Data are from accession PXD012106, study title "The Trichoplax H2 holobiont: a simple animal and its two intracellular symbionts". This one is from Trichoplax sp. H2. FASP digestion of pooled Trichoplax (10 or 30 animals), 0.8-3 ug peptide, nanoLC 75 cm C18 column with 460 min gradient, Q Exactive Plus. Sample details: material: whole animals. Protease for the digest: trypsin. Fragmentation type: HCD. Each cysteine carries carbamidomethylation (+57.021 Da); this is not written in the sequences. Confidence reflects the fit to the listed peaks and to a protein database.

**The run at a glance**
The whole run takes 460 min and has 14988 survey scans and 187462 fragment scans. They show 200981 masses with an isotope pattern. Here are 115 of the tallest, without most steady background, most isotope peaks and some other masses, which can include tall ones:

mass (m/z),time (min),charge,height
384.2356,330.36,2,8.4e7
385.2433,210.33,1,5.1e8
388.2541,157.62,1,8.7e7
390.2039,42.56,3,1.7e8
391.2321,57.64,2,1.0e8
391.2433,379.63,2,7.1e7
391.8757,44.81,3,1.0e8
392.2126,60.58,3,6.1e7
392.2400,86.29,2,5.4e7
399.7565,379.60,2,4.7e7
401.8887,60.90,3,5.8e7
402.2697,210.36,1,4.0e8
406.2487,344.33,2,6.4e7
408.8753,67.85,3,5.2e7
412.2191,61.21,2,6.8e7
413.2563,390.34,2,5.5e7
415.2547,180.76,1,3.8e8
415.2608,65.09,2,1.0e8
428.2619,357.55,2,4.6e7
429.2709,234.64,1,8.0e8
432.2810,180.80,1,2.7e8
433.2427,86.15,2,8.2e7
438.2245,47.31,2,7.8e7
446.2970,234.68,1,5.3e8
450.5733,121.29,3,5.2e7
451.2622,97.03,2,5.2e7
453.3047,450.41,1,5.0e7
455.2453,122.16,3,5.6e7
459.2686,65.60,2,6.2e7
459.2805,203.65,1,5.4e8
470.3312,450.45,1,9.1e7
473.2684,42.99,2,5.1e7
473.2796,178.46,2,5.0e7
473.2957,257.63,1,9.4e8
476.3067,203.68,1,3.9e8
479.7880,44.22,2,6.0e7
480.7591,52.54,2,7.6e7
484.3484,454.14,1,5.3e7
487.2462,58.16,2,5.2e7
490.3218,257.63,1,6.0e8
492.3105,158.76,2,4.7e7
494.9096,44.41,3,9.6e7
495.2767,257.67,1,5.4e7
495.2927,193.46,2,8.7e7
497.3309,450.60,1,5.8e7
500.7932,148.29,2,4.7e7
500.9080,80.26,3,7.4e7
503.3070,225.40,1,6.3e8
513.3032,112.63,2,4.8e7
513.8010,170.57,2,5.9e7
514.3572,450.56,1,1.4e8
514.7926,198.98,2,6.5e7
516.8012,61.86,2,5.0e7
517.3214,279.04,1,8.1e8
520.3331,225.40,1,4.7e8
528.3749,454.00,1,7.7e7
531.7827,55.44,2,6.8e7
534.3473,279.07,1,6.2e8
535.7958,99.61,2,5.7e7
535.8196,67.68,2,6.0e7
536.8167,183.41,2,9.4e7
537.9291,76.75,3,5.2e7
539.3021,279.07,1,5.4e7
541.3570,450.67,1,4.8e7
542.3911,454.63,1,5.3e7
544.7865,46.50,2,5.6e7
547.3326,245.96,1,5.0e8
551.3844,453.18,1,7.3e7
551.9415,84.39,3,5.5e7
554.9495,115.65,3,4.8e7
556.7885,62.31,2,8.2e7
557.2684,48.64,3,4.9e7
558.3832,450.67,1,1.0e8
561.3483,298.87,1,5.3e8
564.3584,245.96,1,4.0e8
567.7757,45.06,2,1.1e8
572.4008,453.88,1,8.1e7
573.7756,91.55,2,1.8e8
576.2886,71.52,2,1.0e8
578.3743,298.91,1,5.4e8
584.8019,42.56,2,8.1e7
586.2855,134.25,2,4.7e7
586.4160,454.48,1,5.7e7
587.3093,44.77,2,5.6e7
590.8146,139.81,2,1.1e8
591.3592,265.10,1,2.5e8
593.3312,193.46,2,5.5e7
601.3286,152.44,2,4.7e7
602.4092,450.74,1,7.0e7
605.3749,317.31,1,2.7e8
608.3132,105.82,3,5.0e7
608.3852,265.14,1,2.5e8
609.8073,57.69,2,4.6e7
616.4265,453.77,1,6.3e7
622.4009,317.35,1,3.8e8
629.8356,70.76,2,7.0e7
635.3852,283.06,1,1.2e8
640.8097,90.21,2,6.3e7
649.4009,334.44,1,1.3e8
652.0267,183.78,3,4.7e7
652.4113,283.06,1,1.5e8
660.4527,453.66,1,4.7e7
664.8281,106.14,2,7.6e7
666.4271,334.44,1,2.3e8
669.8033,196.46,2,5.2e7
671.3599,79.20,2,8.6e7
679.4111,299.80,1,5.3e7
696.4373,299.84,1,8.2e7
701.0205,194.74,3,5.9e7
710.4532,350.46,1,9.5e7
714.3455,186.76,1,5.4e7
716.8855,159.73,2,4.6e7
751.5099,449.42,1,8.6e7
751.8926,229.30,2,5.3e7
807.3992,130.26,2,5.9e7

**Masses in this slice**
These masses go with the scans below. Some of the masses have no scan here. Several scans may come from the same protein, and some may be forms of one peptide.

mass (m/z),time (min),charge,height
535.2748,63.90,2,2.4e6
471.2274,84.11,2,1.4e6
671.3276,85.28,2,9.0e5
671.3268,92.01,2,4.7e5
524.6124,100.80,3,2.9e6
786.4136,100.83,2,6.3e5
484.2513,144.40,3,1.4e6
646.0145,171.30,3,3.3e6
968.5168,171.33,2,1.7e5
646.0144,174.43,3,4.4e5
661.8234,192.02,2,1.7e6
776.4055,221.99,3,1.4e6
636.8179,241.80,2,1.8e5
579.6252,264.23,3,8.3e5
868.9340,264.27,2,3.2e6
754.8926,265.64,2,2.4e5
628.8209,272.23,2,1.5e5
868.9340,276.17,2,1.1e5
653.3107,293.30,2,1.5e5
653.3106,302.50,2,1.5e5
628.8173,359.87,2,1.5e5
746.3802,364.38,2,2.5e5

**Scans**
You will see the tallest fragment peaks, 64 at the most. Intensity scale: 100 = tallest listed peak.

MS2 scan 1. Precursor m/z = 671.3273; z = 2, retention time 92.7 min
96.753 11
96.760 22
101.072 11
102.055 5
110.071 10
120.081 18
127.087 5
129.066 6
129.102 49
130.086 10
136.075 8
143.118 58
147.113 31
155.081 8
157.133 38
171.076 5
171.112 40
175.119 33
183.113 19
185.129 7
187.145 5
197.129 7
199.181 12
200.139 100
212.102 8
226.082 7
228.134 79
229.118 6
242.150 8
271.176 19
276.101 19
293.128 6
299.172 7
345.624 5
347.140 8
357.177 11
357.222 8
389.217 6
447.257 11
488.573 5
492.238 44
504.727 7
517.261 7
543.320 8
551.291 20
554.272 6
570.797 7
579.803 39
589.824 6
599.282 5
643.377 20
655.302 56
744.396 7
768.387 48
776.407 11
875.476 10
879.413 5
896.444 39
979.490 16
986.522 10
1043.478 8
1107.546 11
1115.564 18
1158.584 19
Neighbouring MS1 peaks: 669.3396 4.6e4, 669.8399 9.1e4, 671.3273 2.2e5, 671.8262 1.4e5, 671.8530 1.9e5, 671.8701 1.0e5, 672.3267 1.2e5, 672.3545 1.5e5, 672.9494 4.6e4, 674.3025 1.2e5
Fragment annotation: y1 +R (175.119), y4 +STE (492.238), y5 +Y (655.302), y6 +L (768.387), y7 +Q (896.444), y8 +M(ox) (1043.478), b2 +VA (171.112), b3 +G (228.134), b4 +A (299.172), y7-17 (879.413), y10-64 (1107.546), a2 (143.118), a3 (200.139), a4 (271.176), internal AG (129.066), internal QL (242.150), internal M(ox)Q (276.101), internal AM(ox)Q (347.140), imm(Q) (101.072), imm(E) (102.055), imm(Y) (136.075)
Candidate: VAGAM(ox)QLYSTER
Assignment confidence: 99%
From: Clathrin heavy chain (TRIADDRAFT_51044, B3SAN9, Trichoplax adhaerens)

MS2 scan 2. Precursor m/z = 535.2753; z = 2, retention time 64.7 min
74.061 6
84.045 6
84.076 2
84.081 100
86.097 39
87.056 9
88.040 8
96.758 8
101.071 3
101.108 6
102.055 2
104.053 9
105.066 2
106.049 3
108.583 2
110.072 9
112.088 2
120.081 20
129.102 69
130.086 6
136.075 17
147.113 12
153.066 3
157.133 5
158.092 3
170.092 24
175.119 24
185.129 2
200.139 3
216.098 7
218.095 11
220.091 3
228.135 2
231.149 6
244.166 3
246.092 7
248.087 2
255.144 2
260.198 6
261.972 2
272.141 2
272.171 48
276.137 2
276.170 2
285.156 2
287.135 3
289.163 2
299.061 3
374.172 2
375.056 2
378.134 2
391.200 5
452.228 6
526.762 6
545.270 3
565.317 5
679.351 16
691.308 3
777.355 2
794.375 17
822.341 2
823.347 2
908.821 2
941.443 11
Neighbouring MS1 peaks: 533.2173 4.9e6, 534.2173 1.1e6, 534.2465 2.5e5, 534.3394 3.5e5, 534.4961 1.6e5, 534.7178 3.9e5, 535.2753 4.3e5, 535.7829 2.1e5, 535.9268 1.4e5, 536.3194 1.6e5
Fragment annotation: y1 +R (175.119), y2 +N (289.163), y3 +Y (452.228), y4 +L (565.317), y5 +N (679.351), y6 +D (794.375), y7 +F (941.443), b2 +KF (276.170), b3 +D (391.200), y1-17 (158.092), y2-17 (272.141), y6-17 (777.355), b3-17 (374.172), a1 (101.108), prec-17^2 (526.762), imm(K-17) (84.081), imm(L/I) (86.097), imm(N) (87.056), imm(D) (88.040), imm(R-17) (112.088), imm(F) (120.081), imm(Y) (136.075)
Candidate: KFDNLYNR
Assignment confidence: 99%
From: Clathrin heavy chain (TRIADDRAFT_51044, B3SAN9, Trichoplax adhaerens)

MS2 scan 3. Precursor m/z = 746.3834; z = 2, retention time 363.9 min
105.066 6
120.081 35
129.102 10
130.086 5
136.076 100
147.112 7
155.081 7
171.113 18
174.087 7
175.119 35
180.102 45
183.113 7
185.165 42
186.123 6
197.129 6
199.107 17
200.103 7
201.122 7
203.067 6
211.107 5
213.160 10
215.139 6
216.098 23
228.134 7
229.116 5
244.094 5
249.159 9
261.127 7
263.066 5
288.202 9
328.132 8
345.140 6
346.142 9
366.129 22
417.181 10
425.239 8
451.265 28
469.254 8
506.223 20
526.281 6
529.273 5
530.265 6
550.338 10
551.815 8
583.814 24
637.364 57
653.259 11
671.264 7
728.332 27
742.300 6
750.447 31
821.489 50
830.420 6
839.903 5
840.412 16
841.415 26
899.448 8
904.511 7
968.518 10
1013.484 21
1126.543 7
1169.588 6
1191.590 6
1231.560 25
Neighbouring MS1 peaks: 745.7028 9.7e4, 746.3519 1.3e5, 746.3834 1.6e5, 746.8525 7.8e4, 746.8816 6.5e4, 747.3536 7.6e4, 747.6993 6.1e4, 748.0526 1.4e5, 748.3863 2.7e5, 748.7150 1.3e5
Fragment annotation: y1 +R (175.119), y2 +L (288.202), y3 +Y (451.265), y4 +V (550.338), y5 +S (637.364), y6 +L (750.447), y7 +A (821.489), y8 +M(ox) (968.518), y10^2 +PT (583.814), b2 +(pyro)-QV (211.107), b6 (671.264), b7 +A (742.300), y9-18^2 (526.281), y10-64^2 (551.815), b5-18 (506.223), b6-18 (653.259), a2 (183.113), internal PT-28 (171.113), internal PT (199.107), internal LS (201.122), internal PTM(ox)-18 (328.132), internal PTM(ox) (346.142), internal PTM(ox)A (417.181), internal PTM(ox)AL (530.265), imm(Y) (136.076)
Candidate: (pyro)-QVDPTM(ox)ALSVYLR
Assignment confidence: 90%
From: Clathrin heavy chain (TRIADDRAFT_51044, B3SAN9, Trichoplax adhaerens)

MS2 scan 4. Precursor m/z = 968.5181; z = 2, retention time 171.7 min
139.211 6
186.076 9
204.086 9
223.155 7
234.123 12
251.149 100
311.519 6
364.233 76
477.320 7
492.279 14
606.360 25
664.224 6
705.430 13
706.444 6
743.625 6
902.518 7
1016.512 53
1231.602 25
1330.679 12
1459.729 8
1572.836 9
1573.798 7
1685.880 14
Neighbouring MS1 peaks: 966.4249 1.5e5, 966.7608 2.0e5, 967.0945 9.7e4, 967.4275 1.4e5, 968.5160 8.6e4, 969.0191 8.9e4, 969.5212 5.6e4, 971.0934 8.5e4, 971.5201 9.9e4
Fragment annotation: y4 (492.279), y9 (1016.512), y12 +GSA (1231.602), y13 +V (1330.679), y14 +E (1459.729), y16 +II (1685.880), b2 +LH (251.149), b3 +I (364.233), b4 +I (477.320), b5 +E (606.360), b6 +V (705.430), a2 (223.155)
Candidate: LHIIEVGSAPQGNQPFTK
Assignment confidence: 90%
From: Clathrin heavy chain (TRIADDRAFT_51044, B3SAN9, Trichoplax adhaerens)

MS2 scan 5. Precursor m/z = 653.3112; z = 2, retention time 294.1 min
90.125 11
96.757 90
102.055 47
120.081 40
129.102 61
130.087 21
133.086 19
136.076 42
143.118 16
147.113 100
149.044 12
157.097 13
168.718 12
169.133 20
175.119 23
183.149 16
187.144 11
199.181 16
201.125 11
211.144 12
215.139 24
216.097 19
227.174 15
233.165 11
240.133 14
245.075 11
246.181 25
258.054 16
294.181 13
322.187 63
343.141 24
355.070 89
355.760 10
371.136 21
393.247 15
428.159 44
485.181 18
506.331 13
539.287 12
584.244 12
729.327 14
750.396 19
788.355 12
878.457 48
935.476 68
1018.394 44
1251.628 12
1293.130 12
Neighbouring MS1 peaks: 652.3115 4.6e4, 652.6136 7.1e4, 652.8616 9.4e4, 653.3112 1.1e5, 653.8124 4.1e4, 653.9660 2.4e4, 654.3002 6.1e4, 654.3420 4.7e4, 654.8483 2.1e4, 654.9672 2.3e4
Fragment annotation: y1 +K (147.113), y2 +V (246.181), y3 +F (393.247), y4 +L (506.331), y6 +ED (750.396), y8 +GA (878.457), y9 +G (935.476), b2 +CN(-nh3) (258.054), b3 +L (371.136), b4 +G (428.159), b5 +G (485.181), y1-18 (129.102), y1-17 (130.087), a3 (343.141), imm(E) (102.055), imm(F) (120.081)
Candidate: CN(-nh3)LGGAEDLFVK
Assignment confidence: 75%
Competing matches: another sequence or form 25%
From: Clathrin heavy chain (TRIADDRAFT_51044, B3SAN9, Trichoplax adhaerens), if the peptide is right

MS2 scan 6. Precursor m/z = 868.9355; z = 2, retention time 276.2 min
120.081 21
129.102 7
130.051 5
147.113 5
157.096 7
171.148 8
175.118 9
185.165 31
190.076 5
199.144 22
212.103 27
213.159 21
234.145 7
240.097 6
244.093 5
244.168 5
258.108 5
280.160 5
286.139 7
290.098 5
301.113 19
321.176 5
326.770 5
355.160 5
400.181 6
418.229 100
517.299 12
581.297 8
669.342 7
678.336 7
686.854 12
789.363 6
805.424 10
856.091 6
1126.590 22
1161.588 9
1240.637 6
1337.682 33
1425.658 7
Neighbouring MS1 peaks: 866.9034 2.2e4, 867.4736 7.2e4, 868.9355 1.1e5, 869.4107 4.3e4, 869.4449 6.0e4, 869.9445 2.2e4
Fragment annotation: y1 +R (175.118), y5 (581.297), y10 (1126.590), y11 +N (1240.637), y12 +P (1337.682), y12^2 (669.342), b2 +VG (157.096), b3 +E (286.139), b4 +N (400.181), a2 (129.102), internal GEN (301.113), imm(F) (120.081)
Candidate: VGENPNPSTLFSFATR
Assignment confidence: 90%
From: Clathrin heavy chain (TRIADDRAFT_51044, B3SAN9, Trichoplax adhaerens)

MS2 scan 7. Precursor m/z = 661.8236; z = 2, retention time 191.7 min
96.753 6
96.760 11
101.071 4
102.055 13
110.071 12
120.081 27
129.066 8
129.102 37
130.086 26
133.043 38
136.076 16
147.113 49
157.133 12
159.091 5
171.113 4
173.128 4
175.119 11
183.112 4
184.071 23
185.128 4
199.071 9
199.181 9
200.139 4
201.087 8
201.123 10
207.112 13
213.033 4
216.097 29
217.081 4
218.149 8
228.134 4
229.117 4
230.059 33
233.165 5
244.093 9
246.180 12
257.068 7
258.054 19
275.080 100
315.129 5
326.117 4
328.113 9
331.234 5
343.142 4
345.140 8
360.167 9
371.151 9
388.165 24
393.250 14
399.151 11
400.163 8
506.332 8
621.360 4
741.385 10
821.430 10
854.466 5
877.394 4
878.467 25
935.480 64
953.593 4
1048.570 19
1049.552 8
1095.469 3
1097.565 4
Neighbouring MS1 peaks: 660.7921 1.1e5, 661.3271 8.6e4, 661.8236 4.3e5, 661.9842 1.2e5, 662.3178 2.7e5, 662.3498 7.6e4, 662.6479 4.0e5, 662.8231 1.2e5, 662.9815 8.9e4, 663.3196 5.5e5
Fragment annotation: y1 +K (147.113), y2 +V (246.180), y3 +F (393.250), y4 +L (506.332), y5 +D (621.360), y7 +AE (821.430), y8 +G (878.467), y9 +G (935.480), y10 +L (1048.570), b2 +CN (275.080), b3 +L (388.165), y1-18 (129.102), y1-17 (130.086), b2-18 (257.068), b2-17 (258.054), a1 (133.043), a3 (360.167), internal GA-28 (101.071), internal GA (129.066), internal LG (171.113), internal NL-28 (200.139), internal AE (201.087), internal DL-28 (201.123), internal NL (228.134), internal DL (229.117), internal GGAE (315.129), imm(E) (102.055), imm(F) (120.081)
Candidate: CNLGGAEDLFVK
Assignment confidence: 99%
From: Clathrin heavy chain (TRIADDRAFT_51044, B3SAN9, Trichoplax adhaerens)

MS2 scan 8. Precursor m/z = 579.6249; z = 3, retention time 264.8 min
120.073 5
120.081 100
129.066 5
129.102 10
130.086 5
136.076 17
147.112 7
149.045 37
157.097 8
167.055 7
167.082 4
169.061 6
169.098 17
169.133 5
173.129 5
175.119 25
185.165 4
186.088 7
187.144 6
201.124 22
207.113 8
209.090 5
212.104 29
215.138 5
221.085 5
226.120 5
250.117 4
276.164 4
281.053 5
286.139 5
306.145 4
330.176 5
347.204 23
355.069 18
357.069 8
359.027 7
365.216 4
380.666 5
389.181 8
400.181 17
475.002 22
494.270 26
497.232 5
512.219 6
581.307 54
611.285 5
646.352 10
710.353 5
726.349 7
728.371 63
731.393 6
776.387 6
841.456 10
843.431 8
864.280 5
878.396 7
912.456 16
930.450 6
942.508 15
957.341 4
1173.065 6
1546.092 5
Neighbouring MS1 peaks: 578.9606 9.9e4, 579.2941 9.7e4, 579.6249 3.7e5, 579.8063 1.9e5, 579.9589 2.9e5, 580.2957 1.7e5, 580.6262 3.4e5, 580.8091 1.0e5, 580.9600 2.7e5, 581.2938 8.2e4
The same neutral mass as scan 6, at another charge, but 11 min earlier. Recurring here: scan 6's b2, b3, b4, y1 and y5.
Fragment annotation: y1 +R (175.119), y2 +T (276.164), y3 +A (347.204), y4 +F (494.270), y5 +S (581.307), y6 +F (728.371), y7 +L (841.456), y8 +T (942.508), b2 +VG (157.097), b3 +E (286.139), b4 +N (400.181), b5 +P (497.232), b6 +N (611.285), y3-17 (330.176), y6-18 (710.353), b9-18 (878.396), a2 (129.102), internal TL-28 (187.144), internal NP (212.104), internal TL (215.138), internal SFA (306.145), imm(F) (120.081)
Candidate: VGENPNPSTLFSFATR
Assignment confidence: 99%
From: Clathrin heavy chain (TRIADDRAFT_51044, B3SAN9, Trichoplax adhaerens)

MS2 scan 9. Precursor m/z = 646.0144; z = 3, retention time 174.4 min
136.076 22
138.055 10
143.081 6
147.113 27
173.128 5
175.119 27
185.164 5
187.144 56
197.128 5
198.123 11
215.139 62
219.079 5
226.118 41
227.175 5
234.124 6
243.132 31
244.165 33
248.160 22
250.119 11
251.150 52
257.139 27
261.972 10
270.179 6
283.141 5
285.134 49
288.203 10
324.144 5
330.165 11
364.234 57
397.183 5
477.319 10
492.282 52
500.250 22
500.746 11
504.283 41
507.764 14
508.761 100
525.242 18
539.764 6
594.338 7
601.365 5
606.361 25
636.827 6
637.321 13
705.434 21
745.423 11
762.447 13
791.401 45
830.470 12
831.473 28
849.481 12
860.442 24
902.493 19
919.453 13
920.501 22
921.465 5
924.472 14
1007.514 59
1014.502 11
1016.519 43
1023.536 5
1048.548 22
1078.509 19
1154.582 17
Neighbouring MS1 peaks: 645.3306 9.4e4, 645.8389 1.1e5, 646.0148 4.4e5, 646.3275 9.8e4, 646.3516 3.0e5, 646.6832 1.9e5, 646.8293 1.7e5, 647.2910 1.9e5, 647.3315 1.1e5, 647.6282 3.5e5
The same neutral mass as scan 4, at another charge, but 3 min later. The peaks in common include scan 4's b2, b3, b4, b5, b6, y4 and y9.
Fragment annotation: y1 +K (147.113), y2 +T (248.160), y4 +PF (492.282), y7 +GNQ (791.401), y8 +Q (919.453), y9 +P (1016.519), y9^2 (508.761), b2 +LH (251.150), b3 +I (364.234), b4 +I (477.319), b5 +E (606.361), b6 +V (705.434), b7 +G (762.447), b8 +S (849.481), y9-17^2 (500.250), b8-18 (831.473), internal PQ-28 (198.123), internal IE-28 (215.139), internal PQ (226.118), internal II (227.175), internal IE (243.132), internal PQG (283.141), internal PQGN (397.183), internal PQGNQ (525.242)
Candidate: LHIIEVGSAPQGNQPFTK
Assignment confidence: 99%
From: Clathrin heavy chain (TRIADDRAFT_51044, B3SAN9, Trichoplax adhaerens)

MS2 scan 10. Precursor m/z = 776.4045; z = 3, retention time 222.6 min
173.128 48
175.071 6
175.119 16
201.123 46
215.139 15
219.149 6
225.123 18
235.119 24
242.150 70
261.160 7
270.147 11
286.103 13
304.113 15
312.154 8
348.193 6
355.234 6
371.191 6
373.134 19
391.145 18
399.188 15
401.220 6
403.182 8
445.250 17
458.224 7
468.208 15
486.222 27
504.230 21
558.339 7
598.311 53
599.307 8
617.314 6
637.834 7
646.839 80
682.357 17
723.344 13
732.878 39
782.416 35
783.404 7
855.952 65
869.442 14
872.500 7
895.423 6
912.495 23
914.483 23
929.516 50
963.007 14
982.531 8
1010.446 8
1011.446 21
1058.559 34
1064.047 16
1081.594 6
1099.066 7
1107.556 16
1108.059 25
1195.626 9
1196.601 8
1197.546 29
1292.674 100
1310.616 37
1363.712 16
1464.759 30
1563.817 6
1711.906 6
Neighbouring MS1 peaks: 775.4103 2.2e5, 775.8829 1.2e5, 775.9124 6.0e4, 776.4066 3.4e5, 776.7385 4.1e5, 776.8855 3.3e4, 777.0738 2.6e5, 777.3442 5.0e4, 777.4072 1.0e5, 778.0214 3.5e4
Fragment annotation: y1 +R (175.119), y4 +GVN (445.250), y5 +I (558.339), y9 (872.500), y10 +G (929.516), y11 +E (1058.559), y12 +H (1195.626), y12^2 (598.311), y13 +P (1292.674), y13^2 (646.839), y14 +A (1363.712), y14^2 (682.357), y15 +T (1464.759), y15^2 (732.878), y16 +V (1563.817), y16^2 (782.416), y17^2 +F (855.952), y18^2 +I (912.495), y19^2 +T (963.007), y21^2 +SD (1064.047), y22^2 +S (1107.556), b2 +IS (201.123), b4 +SD (403.182), b5 +T (504.230), b6 +I (617.314), y13-18^2 (637.834), b3-18 (270.147), b5-18 (486.222), b6-18 (599.307), a2 (173.128), internal SS (175.071), internal TI (215.139), internal PH (235.119), internal IF (261.160), internal SDT-18 (286.103), internal SDT (304.113), internal FVT (348.193), internal SSDT (391.145), y22^2 13C (1108.059)
Candidate: ISSDTIFVTAPHEGSGGIIGVNR
Assignment confidence: 99%
From: Clathrin heavy chain (TRIADDRAFT_51044, B3SAN9, Trichoplax adhaerens)

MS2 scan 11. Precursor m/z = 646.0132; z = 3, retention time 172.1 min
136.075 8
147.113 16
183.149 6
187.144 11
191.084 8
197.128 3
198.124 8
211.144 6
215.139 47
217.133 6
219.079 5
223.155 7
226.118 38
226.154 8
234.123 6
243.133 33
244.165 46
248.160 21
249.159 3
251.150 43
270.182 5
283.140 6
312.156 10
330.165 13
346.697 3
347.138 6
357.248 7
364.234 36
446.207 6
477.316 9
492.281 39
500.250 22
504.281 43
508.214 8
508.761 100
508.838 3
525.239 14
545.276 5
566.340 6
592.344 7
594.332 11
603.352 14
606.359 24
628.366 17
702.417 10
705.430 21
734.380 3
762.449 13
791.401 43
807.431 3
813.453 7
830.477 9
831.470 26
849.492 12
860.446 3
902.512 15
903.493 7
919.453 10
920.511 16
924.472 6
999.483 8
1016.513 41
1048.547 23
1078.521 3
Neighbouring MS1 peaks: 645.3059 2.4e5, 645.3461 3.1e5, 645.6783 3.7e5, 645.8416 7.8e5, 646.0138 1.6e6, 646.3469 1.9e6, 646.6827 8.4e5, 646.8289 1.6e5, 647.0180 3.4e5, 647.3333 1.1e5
Same precursor as scan 9, but 2 min earlier. Recurring here: scan 9's b7, y1, y2, y4, y7, y8, y9 and y9^2.
Fragment annotation: y1 +K (147.113), y2 +T (248.160), y4 +PF (492.281), y6 +NQ (734.380), y7 +G (791.401), y8 +Q (919.453), y9 +P (1016.513), y9^2 (508.761), b2 +LH (251.150), b3 +I (364.234), b4 +I (477.316), b5 +E (606.359), b6 +V (705.430), b7 +G (762.449), b9 +SA (920.511), y9-17 (999.483), y9-17^2 (500.250), b8-18 (831.470), b9-18 (902.512), a2 (223.155), internal PQ-28 (198.124), internal PQ (226.118), internal PQG (283.140), internal PQGNQ (525.239)
Candidate: LHIIEVGSAPQGNQPFTK
Assignment confidence: 99%
From: Clathrin heavy chain (TRIADDRAFT_51044, B3SAN9, Trichoplax adhaerens)
Probably mixed in: IESMQVVPYPK [z=2] - b2 (243.133), y2 (244.165), b3 (330.165), y4 (504.281), y5 (603.352), y6 (702.417), y7 (830.477), y9 (1048.547)

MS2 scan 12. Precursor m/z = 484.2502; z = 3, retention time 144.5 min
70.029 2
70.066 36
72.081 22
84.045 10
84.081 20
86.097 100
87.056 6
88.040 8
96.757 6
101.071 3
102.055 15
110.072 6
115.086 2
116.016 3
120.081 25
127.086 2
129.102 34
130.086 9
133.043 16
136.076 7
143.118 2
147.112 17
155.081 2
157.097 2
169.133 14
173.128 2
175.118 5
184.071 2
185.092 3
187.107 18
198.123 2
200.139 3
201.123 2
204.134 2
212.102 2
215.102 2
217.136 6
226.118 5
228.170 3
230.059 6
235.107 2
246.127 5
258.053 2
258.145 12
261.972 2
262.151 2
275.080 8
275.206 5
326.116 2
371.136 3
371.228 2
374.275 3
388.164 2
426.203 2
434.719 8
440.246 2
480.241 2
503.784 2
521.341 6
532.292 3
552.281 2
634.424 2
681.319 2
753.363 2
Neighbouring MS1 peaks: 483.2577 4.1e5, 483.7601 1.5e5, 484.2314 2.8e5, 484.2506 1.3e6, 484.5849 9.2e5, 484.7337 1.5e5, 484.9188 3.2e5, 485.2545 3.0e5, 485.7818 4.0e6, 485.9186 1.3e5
Compared with scan 7, this peptide measures about 128.10 Da heavier. Recurring here: scan 7's b2, b3 and y1. Shifted by that mass: scan 7's y2 to 374.275 (y3 here), y3 to 521.341 (y4 here), y4 to 634.424 (y5 here).
Fragment annotation: y1 +K (147.112), y2 +K (275.206), y3 +V (374.275), y4 +F (521.341), y5 +L (634.424), y9^2 (503.784), y10^2 +G (532.292), b2 +CN (275.080), b3 +L (388.164), y1-18 (129.102), y1-17 (130.086), b2-17 (258.053), b3-17 (371.136), a1 (133.043), internal VK (228.170), imm(V) (72.081), imm(E-18) (84.045), imm(K-17) (84.081), imm(L/I) (86.097), imm(N) (87.056), imm(D) (88.040), imm(E) (102.055), imm(F) (120.081)
Candidate: CNLGGAEDLFVKK
Assignment confidence: 99%
From: Clathrin heavy chain (TRIADDRAFT_51044, B3SAN9, Trichoplax adhaerens)

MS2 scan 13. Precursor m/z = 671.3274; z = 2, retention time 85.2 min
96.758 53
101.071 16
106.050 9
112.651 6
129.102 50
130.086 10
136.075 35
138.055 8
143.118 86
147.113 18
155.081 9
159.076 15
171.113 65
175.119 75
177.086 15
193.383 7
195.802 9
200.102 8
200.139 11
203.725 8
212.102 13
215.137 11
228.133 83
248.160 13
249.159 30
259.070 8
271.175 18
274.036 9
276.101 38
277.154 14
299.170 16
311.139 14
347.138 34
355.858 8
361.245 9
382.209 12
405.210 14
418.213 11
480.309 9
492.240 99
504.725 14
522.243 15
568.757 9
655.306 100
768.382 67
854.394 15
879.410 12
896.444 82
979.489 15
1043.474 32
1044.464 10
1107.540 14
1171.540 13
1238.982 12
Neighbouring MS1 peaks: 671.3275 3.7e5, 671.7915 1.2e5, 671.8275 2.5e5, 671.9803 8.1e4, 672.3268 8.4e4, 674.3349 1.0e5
The same precursor as scan 1, but 8 min earlier. The peaks in common include scan 1's b3, b4, y1, y4, y5, y6, y7 and y8.
Fragment annotation: y1 +R (175.119), y3 +TE (405.210), y4 +S (492.240), y5 +Y (655.306), y6 +L (768.382), y7 +Q (896.444), y8 +M(ox) (1043.474), y8^2 (522.243), y10 +GA (1171.540), b2 +VA (171.113), b3 +G (228.133), b4 +A (299.170), y7-17 (879.410), y10-64 (1107.540), b5-64 (382.209), a2 (143.118), a3 (200.139), a4 (271.175), internal AGA (200.102), internal LY-28 (249.159), internal M(ox)Q (276.101), internal LY (277.154), internal AM(ox)Q (347.138), imm(Q) (101.071), imm(Y) (136.075)
Candidate: VAGAM(ox)QLYSTER
Assignment confidence: 99%
From: Clathrin heavy chain (TRIADDRAFT_51044, B3SAN9, Trichoplax adhaerens)

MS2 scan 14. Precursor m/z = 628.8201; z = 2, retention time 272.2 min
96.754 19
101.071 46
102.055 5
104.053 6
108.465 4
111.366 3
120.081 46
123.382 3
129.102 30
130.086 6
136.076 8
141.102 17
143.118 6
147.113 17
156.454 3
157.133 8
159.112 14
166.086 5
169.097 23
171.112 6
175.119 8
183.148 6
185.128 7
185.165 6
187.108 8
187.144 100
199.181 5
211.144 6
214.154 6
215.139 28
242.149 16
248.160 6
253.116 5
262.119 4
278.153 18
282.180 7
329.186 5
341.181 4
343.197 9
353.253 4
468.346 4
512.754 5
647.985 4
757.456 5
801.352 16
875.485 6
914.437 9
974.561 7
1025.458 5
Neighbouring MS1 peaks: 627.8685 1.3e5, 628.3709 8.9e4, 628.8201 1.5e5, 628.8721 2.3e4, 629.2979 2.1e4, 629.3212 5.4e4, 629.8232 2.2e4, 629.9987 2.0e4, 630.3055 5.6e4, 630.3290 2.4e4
Fragment annotation: y1 +K (147.113), y2 +M (278.153), y6 (801.352), y7 +I (914.437), b2 +TL (215.139), b3 +Q (343.197), y1-18 (129.102), y1-17 (130.086), y8-18^2 (512.754), a2 (187.144), internal LQ-28 (214.154), internal LQ (242.149), internal FN (262.119), imm(Q) (101.071), imm(M) (104.053), imm(F) (120.081)
Candidate: TLQIFNFDMK
Assignment confidence: 99%
From: Clathrin heavy chain (TRIADDRAFT_51044, B3SAN9, Trichoplax adhaerens)

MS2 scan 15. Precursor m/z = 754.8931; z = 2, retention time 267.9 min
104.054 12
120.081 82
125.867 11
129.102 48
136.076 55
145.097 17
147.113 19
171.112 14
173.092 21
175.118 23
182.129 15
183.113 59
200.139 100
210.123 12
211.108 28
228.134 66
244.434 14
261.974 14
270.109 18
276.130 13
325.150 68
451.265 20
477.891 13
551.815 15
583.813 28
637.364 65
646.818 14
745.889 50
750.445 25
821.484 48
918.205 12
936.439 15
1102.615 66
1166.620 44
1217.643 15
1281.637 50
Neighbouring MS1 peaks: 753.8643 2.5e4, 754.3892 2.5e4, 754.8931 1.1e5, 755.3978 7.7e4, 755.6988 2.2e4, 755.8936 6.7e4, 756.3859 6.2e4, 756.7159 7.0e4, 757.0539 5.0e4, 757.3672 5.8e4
Relative to scan 3, this peptide measures about 17.02 Da heavier. The peaks in common include scan 3's y1, y3, y5, y6, y7 and y10^2.
Fragment annotation: y1 +R (175.118), y3 +YL (451.265), y5 +SV (637.364), y6 +L (750.445), y7 +A (821.484), y10 +PTM(ox) (1166.620), y10^2 (583.813), y11 +D (1281.637), b2 +QV (228.134), y10-64 (1102.615), y10-64^2 (551.815), y11-64 (1217.643), b2-18 (210.123), b2-17 (211.108), b3-18 (325.150), a2 (200.139), prec-18^2 (745.889), imm(M) (104.054), imm(Y) (136.076)
Candidate: QVDPTM(ox)ALSVYLR
Assignment confidence: 99%
From: Clathrin heavy chain (TRIADDRAFT_51044, B3SAN9, Trichoplax adhaerens)

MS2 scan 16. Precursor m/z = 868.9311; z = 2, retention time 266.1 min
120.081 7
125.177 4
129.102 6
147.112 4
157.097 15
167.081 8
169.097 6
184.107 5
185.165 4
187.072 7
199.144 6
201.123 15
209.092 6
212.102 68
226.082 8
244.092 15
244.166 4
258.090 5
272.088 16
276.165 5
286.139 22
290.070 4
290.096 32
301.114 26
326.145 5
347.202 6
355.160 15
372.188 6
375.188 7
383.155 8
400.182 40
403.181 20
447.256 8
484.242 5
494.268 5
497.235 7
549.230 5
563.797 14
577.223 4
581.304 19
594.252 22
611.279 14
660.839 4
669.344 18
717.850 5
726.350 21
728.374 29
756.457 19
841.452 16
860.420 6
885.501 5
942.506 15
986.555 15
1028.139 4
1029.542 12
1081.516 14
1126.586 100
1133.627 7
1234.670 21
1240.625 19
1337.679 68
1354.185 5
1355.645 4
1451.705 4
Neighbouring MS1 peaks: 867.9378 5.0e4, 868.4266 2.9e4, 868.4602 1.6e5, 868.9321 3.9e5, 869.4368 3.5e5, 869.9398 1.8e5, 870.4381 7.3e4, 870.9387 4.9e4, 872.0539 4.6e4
Same neutral mass as scan 8, in a different charge state. Shared peaks include that scan's b6, y2, y3, y4, y5, y6, y7 and y8.
Fragment annotation: y2 +TR (276.165), y3 +A (347.202), y4 +F (494.268), y5 +S (581.304), y6 +F (728.374), y7 +L (841.452), y8 +T (942.506), y9 +S (1029.542), y10 +P (1126.586), y10^2 (563.797), y11 +N (1240.625), y12 +P (1337.679), y12^2 (669.344), y13 +N (1451.705), b2 +VG (157.097), b3 +E (286.139), b4 +N (400.182), b5 +P (497.235), b6 +N (611.279), y12-17^2 (660.839), y13-17^2 (717.850), b4-17 (383.155), b6-17 (594.252), a2 (129.102), a4 (372.188), prec-17^2 (860.420), internal NP-28 (184.107), internal GE (187.072), internal NP (212.102), internal EN-18 (226.082), internal EN (244.092), internal GEN (301.114), internal NPN (326.145), imm(F) (120.081)
Candidate: VGENPNPSTLFSFATR
Assignment confidence: 99%
From: Clathrin heavy chain (TRIADDRAFT_51044, B3SAN9, Trichoplax adhaerens)
Probably mixed in: SSDLVTFTEPLVSNVK [z=2] - y1 (147.112), b3 (290.096), b4 (403.181), y4 (447.256), y7 (756.457), y8 (885.501), y9 (986.555), y11 (1234.670)

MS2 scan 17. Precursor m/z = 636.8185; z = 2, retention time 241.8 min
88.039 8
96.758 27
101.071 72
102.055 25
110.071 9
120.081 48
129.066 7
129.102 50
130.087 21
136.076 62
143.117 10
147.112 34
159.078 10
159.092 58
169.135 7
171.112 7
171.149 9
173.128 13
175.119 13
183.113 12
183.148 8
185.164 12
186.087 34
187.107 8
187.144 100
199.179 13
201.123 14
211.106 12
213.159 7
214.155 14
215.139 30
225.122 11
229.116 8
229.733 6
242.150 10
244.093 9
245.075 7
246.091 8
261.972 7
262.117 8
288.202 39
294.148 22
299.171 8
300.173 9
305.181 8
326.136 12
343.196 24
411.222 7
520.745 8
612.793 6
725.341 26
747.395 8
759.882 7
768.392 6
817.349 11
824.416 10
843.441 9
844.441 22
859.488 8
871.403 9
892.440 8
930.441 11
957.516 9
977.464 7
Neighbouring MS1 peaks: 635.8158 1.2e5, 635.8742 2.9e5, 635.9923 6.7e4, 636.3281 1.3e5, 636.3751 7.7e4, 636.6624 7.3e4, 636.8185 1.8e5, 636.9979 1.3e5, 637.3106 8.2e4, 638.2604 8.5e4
Compared with scan 14, the neutral mass is about 16.00 Da heavier. Shared peaks include scan 14's b2, b3 and y1. Moved by the same mass: that scan's y2 to 294.148, y6 to 817.349, y7 to 930.441.
Fragment annotation: y1 +K (147.112), y2 +M(ox) (294.148), y6 (817.349), y7 +I (930.441), b2 +TL (215.139), b3 +Q (343.196), y1-18 (129.102), y1-17 (130.087), y8-18^2 (520.745), a2 (187.144), imm(D) (88.039), imm(Q) (101.071), imm(F) (120.081)
Candidate: TLQIFNFDM(ox)K
Assignment confidence: 99%
From: Clathrin heavy chain (TRIADDRAFT_51044, B3SAN9, Trichoplax adhaerens)

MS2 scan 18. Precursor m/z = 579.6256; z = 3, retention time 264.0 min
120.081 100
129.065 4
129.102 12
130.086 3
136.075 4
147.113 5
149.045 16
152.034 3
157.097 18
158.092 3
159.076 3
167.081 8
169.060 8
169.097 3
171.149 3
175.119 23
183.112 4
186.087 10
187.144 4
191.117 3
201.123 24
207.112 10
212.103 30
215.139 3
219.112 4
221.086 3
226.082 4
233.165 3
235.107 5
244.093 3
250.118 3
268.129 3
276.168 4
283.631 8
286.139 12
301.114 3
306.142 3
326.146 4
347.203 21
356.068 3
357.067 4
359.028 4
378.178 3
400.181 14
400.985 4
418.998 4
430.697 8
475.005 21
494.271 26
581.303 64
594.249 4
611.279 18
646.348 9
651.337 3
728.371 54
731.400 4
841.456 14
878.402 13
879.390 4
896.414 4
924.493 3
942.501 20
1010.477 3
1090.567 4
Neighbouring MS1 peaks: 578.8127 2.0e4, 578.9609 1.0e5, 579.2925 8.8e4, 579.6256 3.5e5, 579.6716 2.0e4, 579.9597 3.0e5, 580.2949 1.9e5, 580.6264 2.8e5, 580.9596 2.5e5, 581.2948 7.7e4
Same neutral mass as scan 6, in a different charge state, but 12 min earlier. Shared peaks include that scan's b2, b3, b4, y1 and y5.
Fragment annotation: y1 +R (175.119), y2 +T (276.168), y3 +A (347.203), y4 +F (494.271), y5 +S (581.303), y6 +F (728.371), y7 +L (841.456), y8 +T (942.501), b2 +VG (157.097), b3 +E (286.139), b4 +N (400.181), b6 +PN (611.279), b9 +PST (896.414), y1-17 (158.092), y8-18 (924.493), b3-18 (268.129), b6-17 (594.249), b9-18 (878.402), b9-17 (879.390), a2 (129.102), internal TL-28 (187.144), internal FA-28 (191.117), internal FS-28 (207.112), internal NP (212.103), internal TL (215.139), internal FA (219.112), internal EN-18 (226.082), internal FS (235.107), internal EN (244.093), internal GEN (301.114), internal SFA (306.142), internal NPN (326.146), imm(F) (120.081)
Candidate: VGENPNPSTLFSFATR
Assignment confidence: 99%
From: Clathrin heavy chain (TRIADDRAFT_51044, B3SAN9, Trichoplax adhaerens)

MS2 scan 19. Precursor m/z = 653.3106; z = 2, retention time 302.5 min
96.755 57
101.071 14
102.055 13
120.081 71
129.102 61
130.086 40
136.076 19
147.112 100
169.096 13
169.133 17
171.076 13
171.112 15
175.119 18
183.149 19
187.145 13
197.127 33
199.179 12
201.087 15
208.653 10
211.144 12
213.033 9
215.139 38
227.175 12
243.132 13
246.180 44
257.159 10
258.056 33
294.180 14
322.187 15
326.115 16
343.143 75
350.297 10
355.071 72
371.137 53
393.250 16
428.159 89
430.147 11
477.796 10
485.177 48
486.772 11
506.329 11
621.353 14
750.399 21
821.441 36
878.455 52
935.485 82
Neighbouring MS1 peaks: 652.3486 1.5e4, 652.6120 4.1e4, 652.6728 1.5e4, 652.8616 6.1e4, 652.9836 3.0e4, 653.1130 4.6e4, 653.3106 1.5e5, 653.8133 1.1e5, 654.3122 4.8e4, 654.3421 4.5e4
Compared with scan 7, this peptide measures about 17.03 Da lighter. Recurring here: that scan's y1, y2, y3, y4, y5, y7, y8 and y9. Shifted by that mass: scan 7's b2 to 258.056, b3 to 371.137.
Fragment annotation: y1 +K (147.112), y2 +V (246.180), y3 +F (393.250), y4 +L (506.329), y5 +D (621.353), y6 +E (750.399), y7 +A (821.441), y8 +G (878.455), y9 +G (935.485), b2 +CN(-nh3) (258.056), b3 +L (371.137), b4 +G (428.159), b5 +G (485.177), y1-18 (129.102), y1-17 (130.086), a3 (343.143), internal LG (171.112), internal AE (201.087), imm(E) (102.055), imm(F) (120.081)
Candidate: CN(-nh3)LGGAEDLFVK
Assignment confidence: 75%
Competing matches: another sequence or form 25%
From: Clathrin heavy chain (TRIADDRAFT_51044, B3SAN9, Trichoplax adhaerens), if the peptide is right

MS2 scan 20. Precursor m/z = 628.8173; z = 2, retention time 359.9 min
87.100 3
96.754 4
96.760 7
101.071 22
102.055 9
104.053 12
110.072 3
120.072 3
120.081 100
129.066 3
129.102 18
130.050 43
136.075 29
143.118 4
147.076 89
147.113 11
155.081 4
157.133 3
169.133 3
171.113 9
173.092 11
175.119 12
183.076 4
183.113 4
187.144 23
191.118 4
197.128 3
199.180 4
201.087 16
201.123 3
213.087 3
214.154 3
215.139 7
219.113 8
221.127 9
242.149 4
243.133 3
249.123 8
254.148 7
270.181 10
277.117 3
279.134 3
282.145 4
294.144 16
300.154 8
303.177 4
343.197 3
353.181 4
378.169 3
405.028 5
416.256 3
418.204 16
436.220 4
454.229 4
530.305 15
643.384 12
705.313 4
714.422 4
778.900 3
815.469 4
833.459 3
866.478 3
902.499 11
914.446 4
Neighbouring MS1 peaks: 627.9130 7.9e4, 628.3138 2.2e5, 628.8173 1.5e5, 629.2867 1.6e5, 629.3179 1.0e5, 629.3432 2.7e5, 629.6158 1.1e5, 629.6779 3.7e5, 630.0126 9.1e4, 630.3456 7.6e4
Fragment annotation: y1 +K (147.113), y7 (914.446), b2 +TL (215.139), b3 +Q (343.197), y1-18 (129.102), b2-18 (197.128), a2 (187.144), imm(Q) (101.071), imm(M) (104.053), imm(F) (120.081)
Candidate: TLQIFNFDMK
Assignment confidence: 30%
Competing matches: EAVATFLETFQ picked at isotope +1 10%; another sequence or form 60%
More than one peptide fits the precursor and some of the fragments.
From: Clathrin heavy chain (TRIADDRAFT_51044, B3SAN9, Trichoplax adhaerens), if the peptide is right
Probably mixed in: IGVVGAGIEGMSTAINIQR [z=3] - b2 (171.113), y1 (175.119), b3 (270.181), y2 (303.177), y4 (530.305), y5 (643.384), y6 (714.422), y7 (815.469)

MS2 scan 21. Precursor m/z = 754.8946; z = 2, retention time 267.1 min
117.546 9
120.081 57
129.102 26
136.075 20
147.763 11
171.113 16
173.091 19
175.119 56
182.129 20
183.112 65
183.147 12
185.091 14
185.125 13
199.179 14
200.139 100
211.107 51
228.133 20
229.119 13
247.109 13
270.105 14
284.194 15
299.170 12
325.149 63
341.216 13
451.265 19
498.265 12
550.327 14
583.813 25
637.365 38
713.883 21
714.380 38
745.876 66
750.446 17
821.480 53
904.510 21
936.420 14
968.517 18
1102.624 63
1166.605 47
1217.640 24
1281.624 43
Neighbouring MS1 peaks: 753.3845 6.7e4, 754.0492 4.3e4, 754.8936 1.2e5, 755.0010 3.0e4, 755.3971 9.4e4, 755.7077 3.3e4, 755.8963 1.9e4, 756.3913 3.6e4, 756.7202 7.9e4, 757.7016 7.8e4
The same precursor as scan 15. The peaks in common include scan 15's y1, y3, y5, y6, y7, y10, y10^2 and y11.
Fragment annotation: y1 +R (175.119), y3 +YL (451.265), y4 +V (550.327), y5 +S (637.365), y6 +L (750.446), y7 +A (821.480), y8 +M(ox) (968.517), y10 +PT (1166.605), y10^2 (583.813), y11 +D (1281.624), b2 +QV (228.133), y10-64 (1102.624), y11-64 (1217.640), b2-17 (211.107), b3-18 (325.149), a2 (200.139), prec-18^2 (745.876), imm(Y) (136.075)
Candidate: QVDPTM(ox)ALSVYLR
Assignment confidence: 99%
From: Clathrin heavy chain (TRIADDRAFT_51044, B3SAN9, Trichoplax adhaerens)

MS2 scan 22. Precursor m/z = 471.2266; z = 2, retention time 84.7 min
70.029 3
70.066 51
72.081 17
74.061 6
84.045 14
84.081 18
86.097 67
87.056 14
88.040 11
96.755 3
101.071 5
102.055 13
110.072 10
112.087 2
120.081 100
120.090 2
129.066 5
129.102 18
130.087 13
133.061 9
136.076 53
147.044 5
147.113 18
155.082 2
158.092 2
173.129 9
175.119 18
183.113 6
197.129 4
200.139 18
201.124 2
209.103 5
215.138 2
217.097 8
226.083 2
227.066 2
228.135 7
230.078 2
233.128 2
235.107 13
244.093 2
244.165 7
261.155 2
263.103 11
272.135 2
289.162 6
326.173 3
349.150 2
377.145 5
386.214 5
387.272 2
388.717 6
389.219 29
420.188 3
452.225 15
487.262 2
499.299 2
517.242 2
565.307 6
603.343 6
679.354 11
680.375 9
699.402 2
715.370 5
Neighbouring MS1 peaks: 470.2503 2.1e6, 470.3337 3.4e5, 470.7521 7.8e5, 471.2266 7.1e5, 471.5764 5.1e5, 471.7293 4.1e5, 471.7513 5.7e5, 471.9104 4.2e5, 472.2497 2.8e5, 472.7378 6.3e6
Against scan 2, this peptide measures about 128.10 Da lighter. Shared peaks include scan 2's y1, y2, y3, y4 and y5. Shifted by that mass: scan 2's b3 to 263.103 (b2 here).
Fragment annotation: y1 +R (175.119), y2 +N (289.162), y3 +Y (452.225), y4 +L (565.307), y5 +N (679.354), b2 +FD (263.103), b3 +N (377.145), y1-17 (158.092), y2-17 (272.135), a2 (235.107), a3 (349.150), internal NL-28 (200.139), internal NL (228.135), internal DN (230.078), imm(L/I) (86.097), imm(N) (87.056), imm(D) (88.040), imm(R-17) (112.087), imm(F) (120.081), imm(Y) (136.076)
Candidate: FDNLYNR
Assignment confidence: 99%
From: Clathrin heavy chain (TRIADDRAFT_51044, B3SAN9, Trichoplax adhaerens)

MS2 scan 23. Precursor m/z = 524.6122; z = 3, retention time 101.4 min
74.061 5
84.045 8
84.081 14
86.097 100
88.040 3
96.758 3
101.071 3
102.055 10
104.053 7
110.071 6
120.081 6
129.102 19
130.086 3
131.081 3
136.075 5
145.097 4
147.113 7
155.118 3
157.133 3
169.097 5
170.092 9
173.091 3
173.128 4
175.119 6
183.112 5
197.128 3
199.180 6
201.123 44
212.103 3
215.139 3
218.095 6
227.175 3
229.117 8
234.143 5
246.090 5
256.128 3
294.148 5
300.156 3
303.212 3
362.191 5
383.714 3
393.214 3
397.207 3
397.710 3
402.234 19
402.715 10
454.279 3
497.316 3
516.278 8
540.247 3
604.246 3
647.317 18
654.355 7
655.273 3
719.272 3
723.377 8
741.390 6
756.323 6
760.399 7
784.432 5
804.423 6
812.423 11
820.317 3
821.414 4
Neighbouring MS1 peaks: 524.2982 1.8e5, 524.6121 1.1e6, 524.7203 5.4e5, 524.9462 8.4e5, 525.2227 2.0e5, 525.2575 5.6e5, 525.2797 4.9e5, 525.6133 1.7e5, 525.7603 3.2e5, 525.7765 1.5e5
Fragment annotation: y1 +K (147.113), y1^2 (74.061), y2 +S (234.143), y4 +PA (402.234), y5 +N (516.278), y6 +M (647.317), y7 +I (760.399), b4 (454.279), b6 +AE (654.355), b7 +S (741.390), b8 +A (812.423), y1-18 (129.102), y1-17 (130.086), b3-18^2 (175.119), b7-18 (723.377), b7-18^2 (362.191), b8-18^2 (397.710), a8 (784.432), internal PA (169.097), internal IS-28 (173.128), internal IS-18 (183.112), internal IS (201.123), internal NP (212.103), internal MN-28 (218.095), internal MN (246.090), internal PAS (256.128), imm(E-18) (84.045), imm(K-17) (84.081), imm(L/I) (86.097), imm(E) (102.055), imm(M) (104.053)
Candidate: RPISAESAIMNPASK
Assignment confidence: 99%
From: Clathrin heavy chain (TRIADDRAFT_51044, B3SAN9, Trichoplax adhaerens)

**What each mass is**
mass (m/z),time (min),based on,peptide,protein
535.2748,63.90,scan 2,KFDNLYNR,Clathrin heavy chain (B3SAN9)
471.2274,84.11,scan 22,FDNLYNR,Clathrin heavy chain (B3SAN9)
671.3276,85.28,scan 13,VAGAM(ox)QLYSTER,Clathrin heavy chain (B3SAN9)
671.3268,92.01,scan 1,VAGAM(ox)QLYSTER,Clathrin heavy chain (B3SAN9)
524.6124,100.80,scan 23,RPISAESAIMNPASK,Clathrin heavy chain (B3SAN9)
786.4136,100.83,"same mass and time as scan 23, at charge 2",RPISAESAIMNPASK,Clathrin heavy chain (B3SAN9)
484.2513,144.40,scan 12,CNLGGAEDLFVKK,Clathrin heavy chain (B3SAN9)
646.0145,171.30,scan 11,LHIIEVGSAPQGNQPFTK,Clathrin heavy chain (B3SAN9)
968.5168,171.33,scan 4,LHIIEVGSAPQGNQPFTK,Clathrin heavy chain (B3SAN9)
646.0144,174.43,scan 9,LHIIEVGSAPQGNQPFTK,Clathrin heavy chain (B3SAN9)
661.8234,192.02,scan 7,CNLGGAEDLFVK,Clathrin heavy chain (B3SAN9)
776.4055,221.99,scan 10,ISSDTIFVTAPHEGSGGIIGVNR,Clathrin heavy chain (B3SAN9)
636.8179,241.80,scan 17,TLQIFNFDM(ox)K,Clathrin heavy chain (B3SAN9)
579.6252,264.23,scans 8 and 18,VGENPNPSTLFSFATR,Clathrin heavy chain (B3SAN9)
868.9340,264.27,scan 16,VGENPNPSTLFSFATR,Clathrin heavy chain (B3SAN9)
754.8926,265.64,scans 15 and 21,QVDPTM(ox)ALSVYLR,Clathrin heavy chain (B3SAN9)
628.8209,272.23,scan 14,TLQIFNFDMK,Clathrin heavy chain (B3SAN9)
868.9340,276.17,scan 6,VGENPNPSTLFSFATR,Clathrin heavy chain (B3SAN9)
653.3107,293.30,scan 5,CN(-nh3)LGGAEDLFVK (uncertain),"Clathrin heavy chain (B3SAN9), if the peptide is right"
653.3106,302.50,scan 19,CN(-nh3)LGGAEDLFVK (uncertain),"Clathrin heavy chain (B3SAN9), if the peptide is right"
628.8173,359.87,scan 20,TLQIFNFDMK (only a guess),"Clathrin heavy chain (B3SAN9), if the peptide is right"
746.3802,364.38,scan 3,(pyro)-QVDPTM(ox)ALSVYLR,Clathrin heavy chain (B3SAN9)

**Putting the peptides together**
- Scans 1, 2, 3, 4, 6, 7, 8, 9, 10, 11, 12, 13, 14, 15, 16, 17, 18, 21, 22 and 23: 11 peptides of Clathrin heavy chain (TRIADDRAFT_51044, B3SAN9, Trichoplax adhaerens). These scans cover residues 64-78, 87-96, 177-188, 206-221, 230-247, 300-322, 357-376 and 471-483 of its 1690 residues. Scans 5, 19 and 20 may belong here too.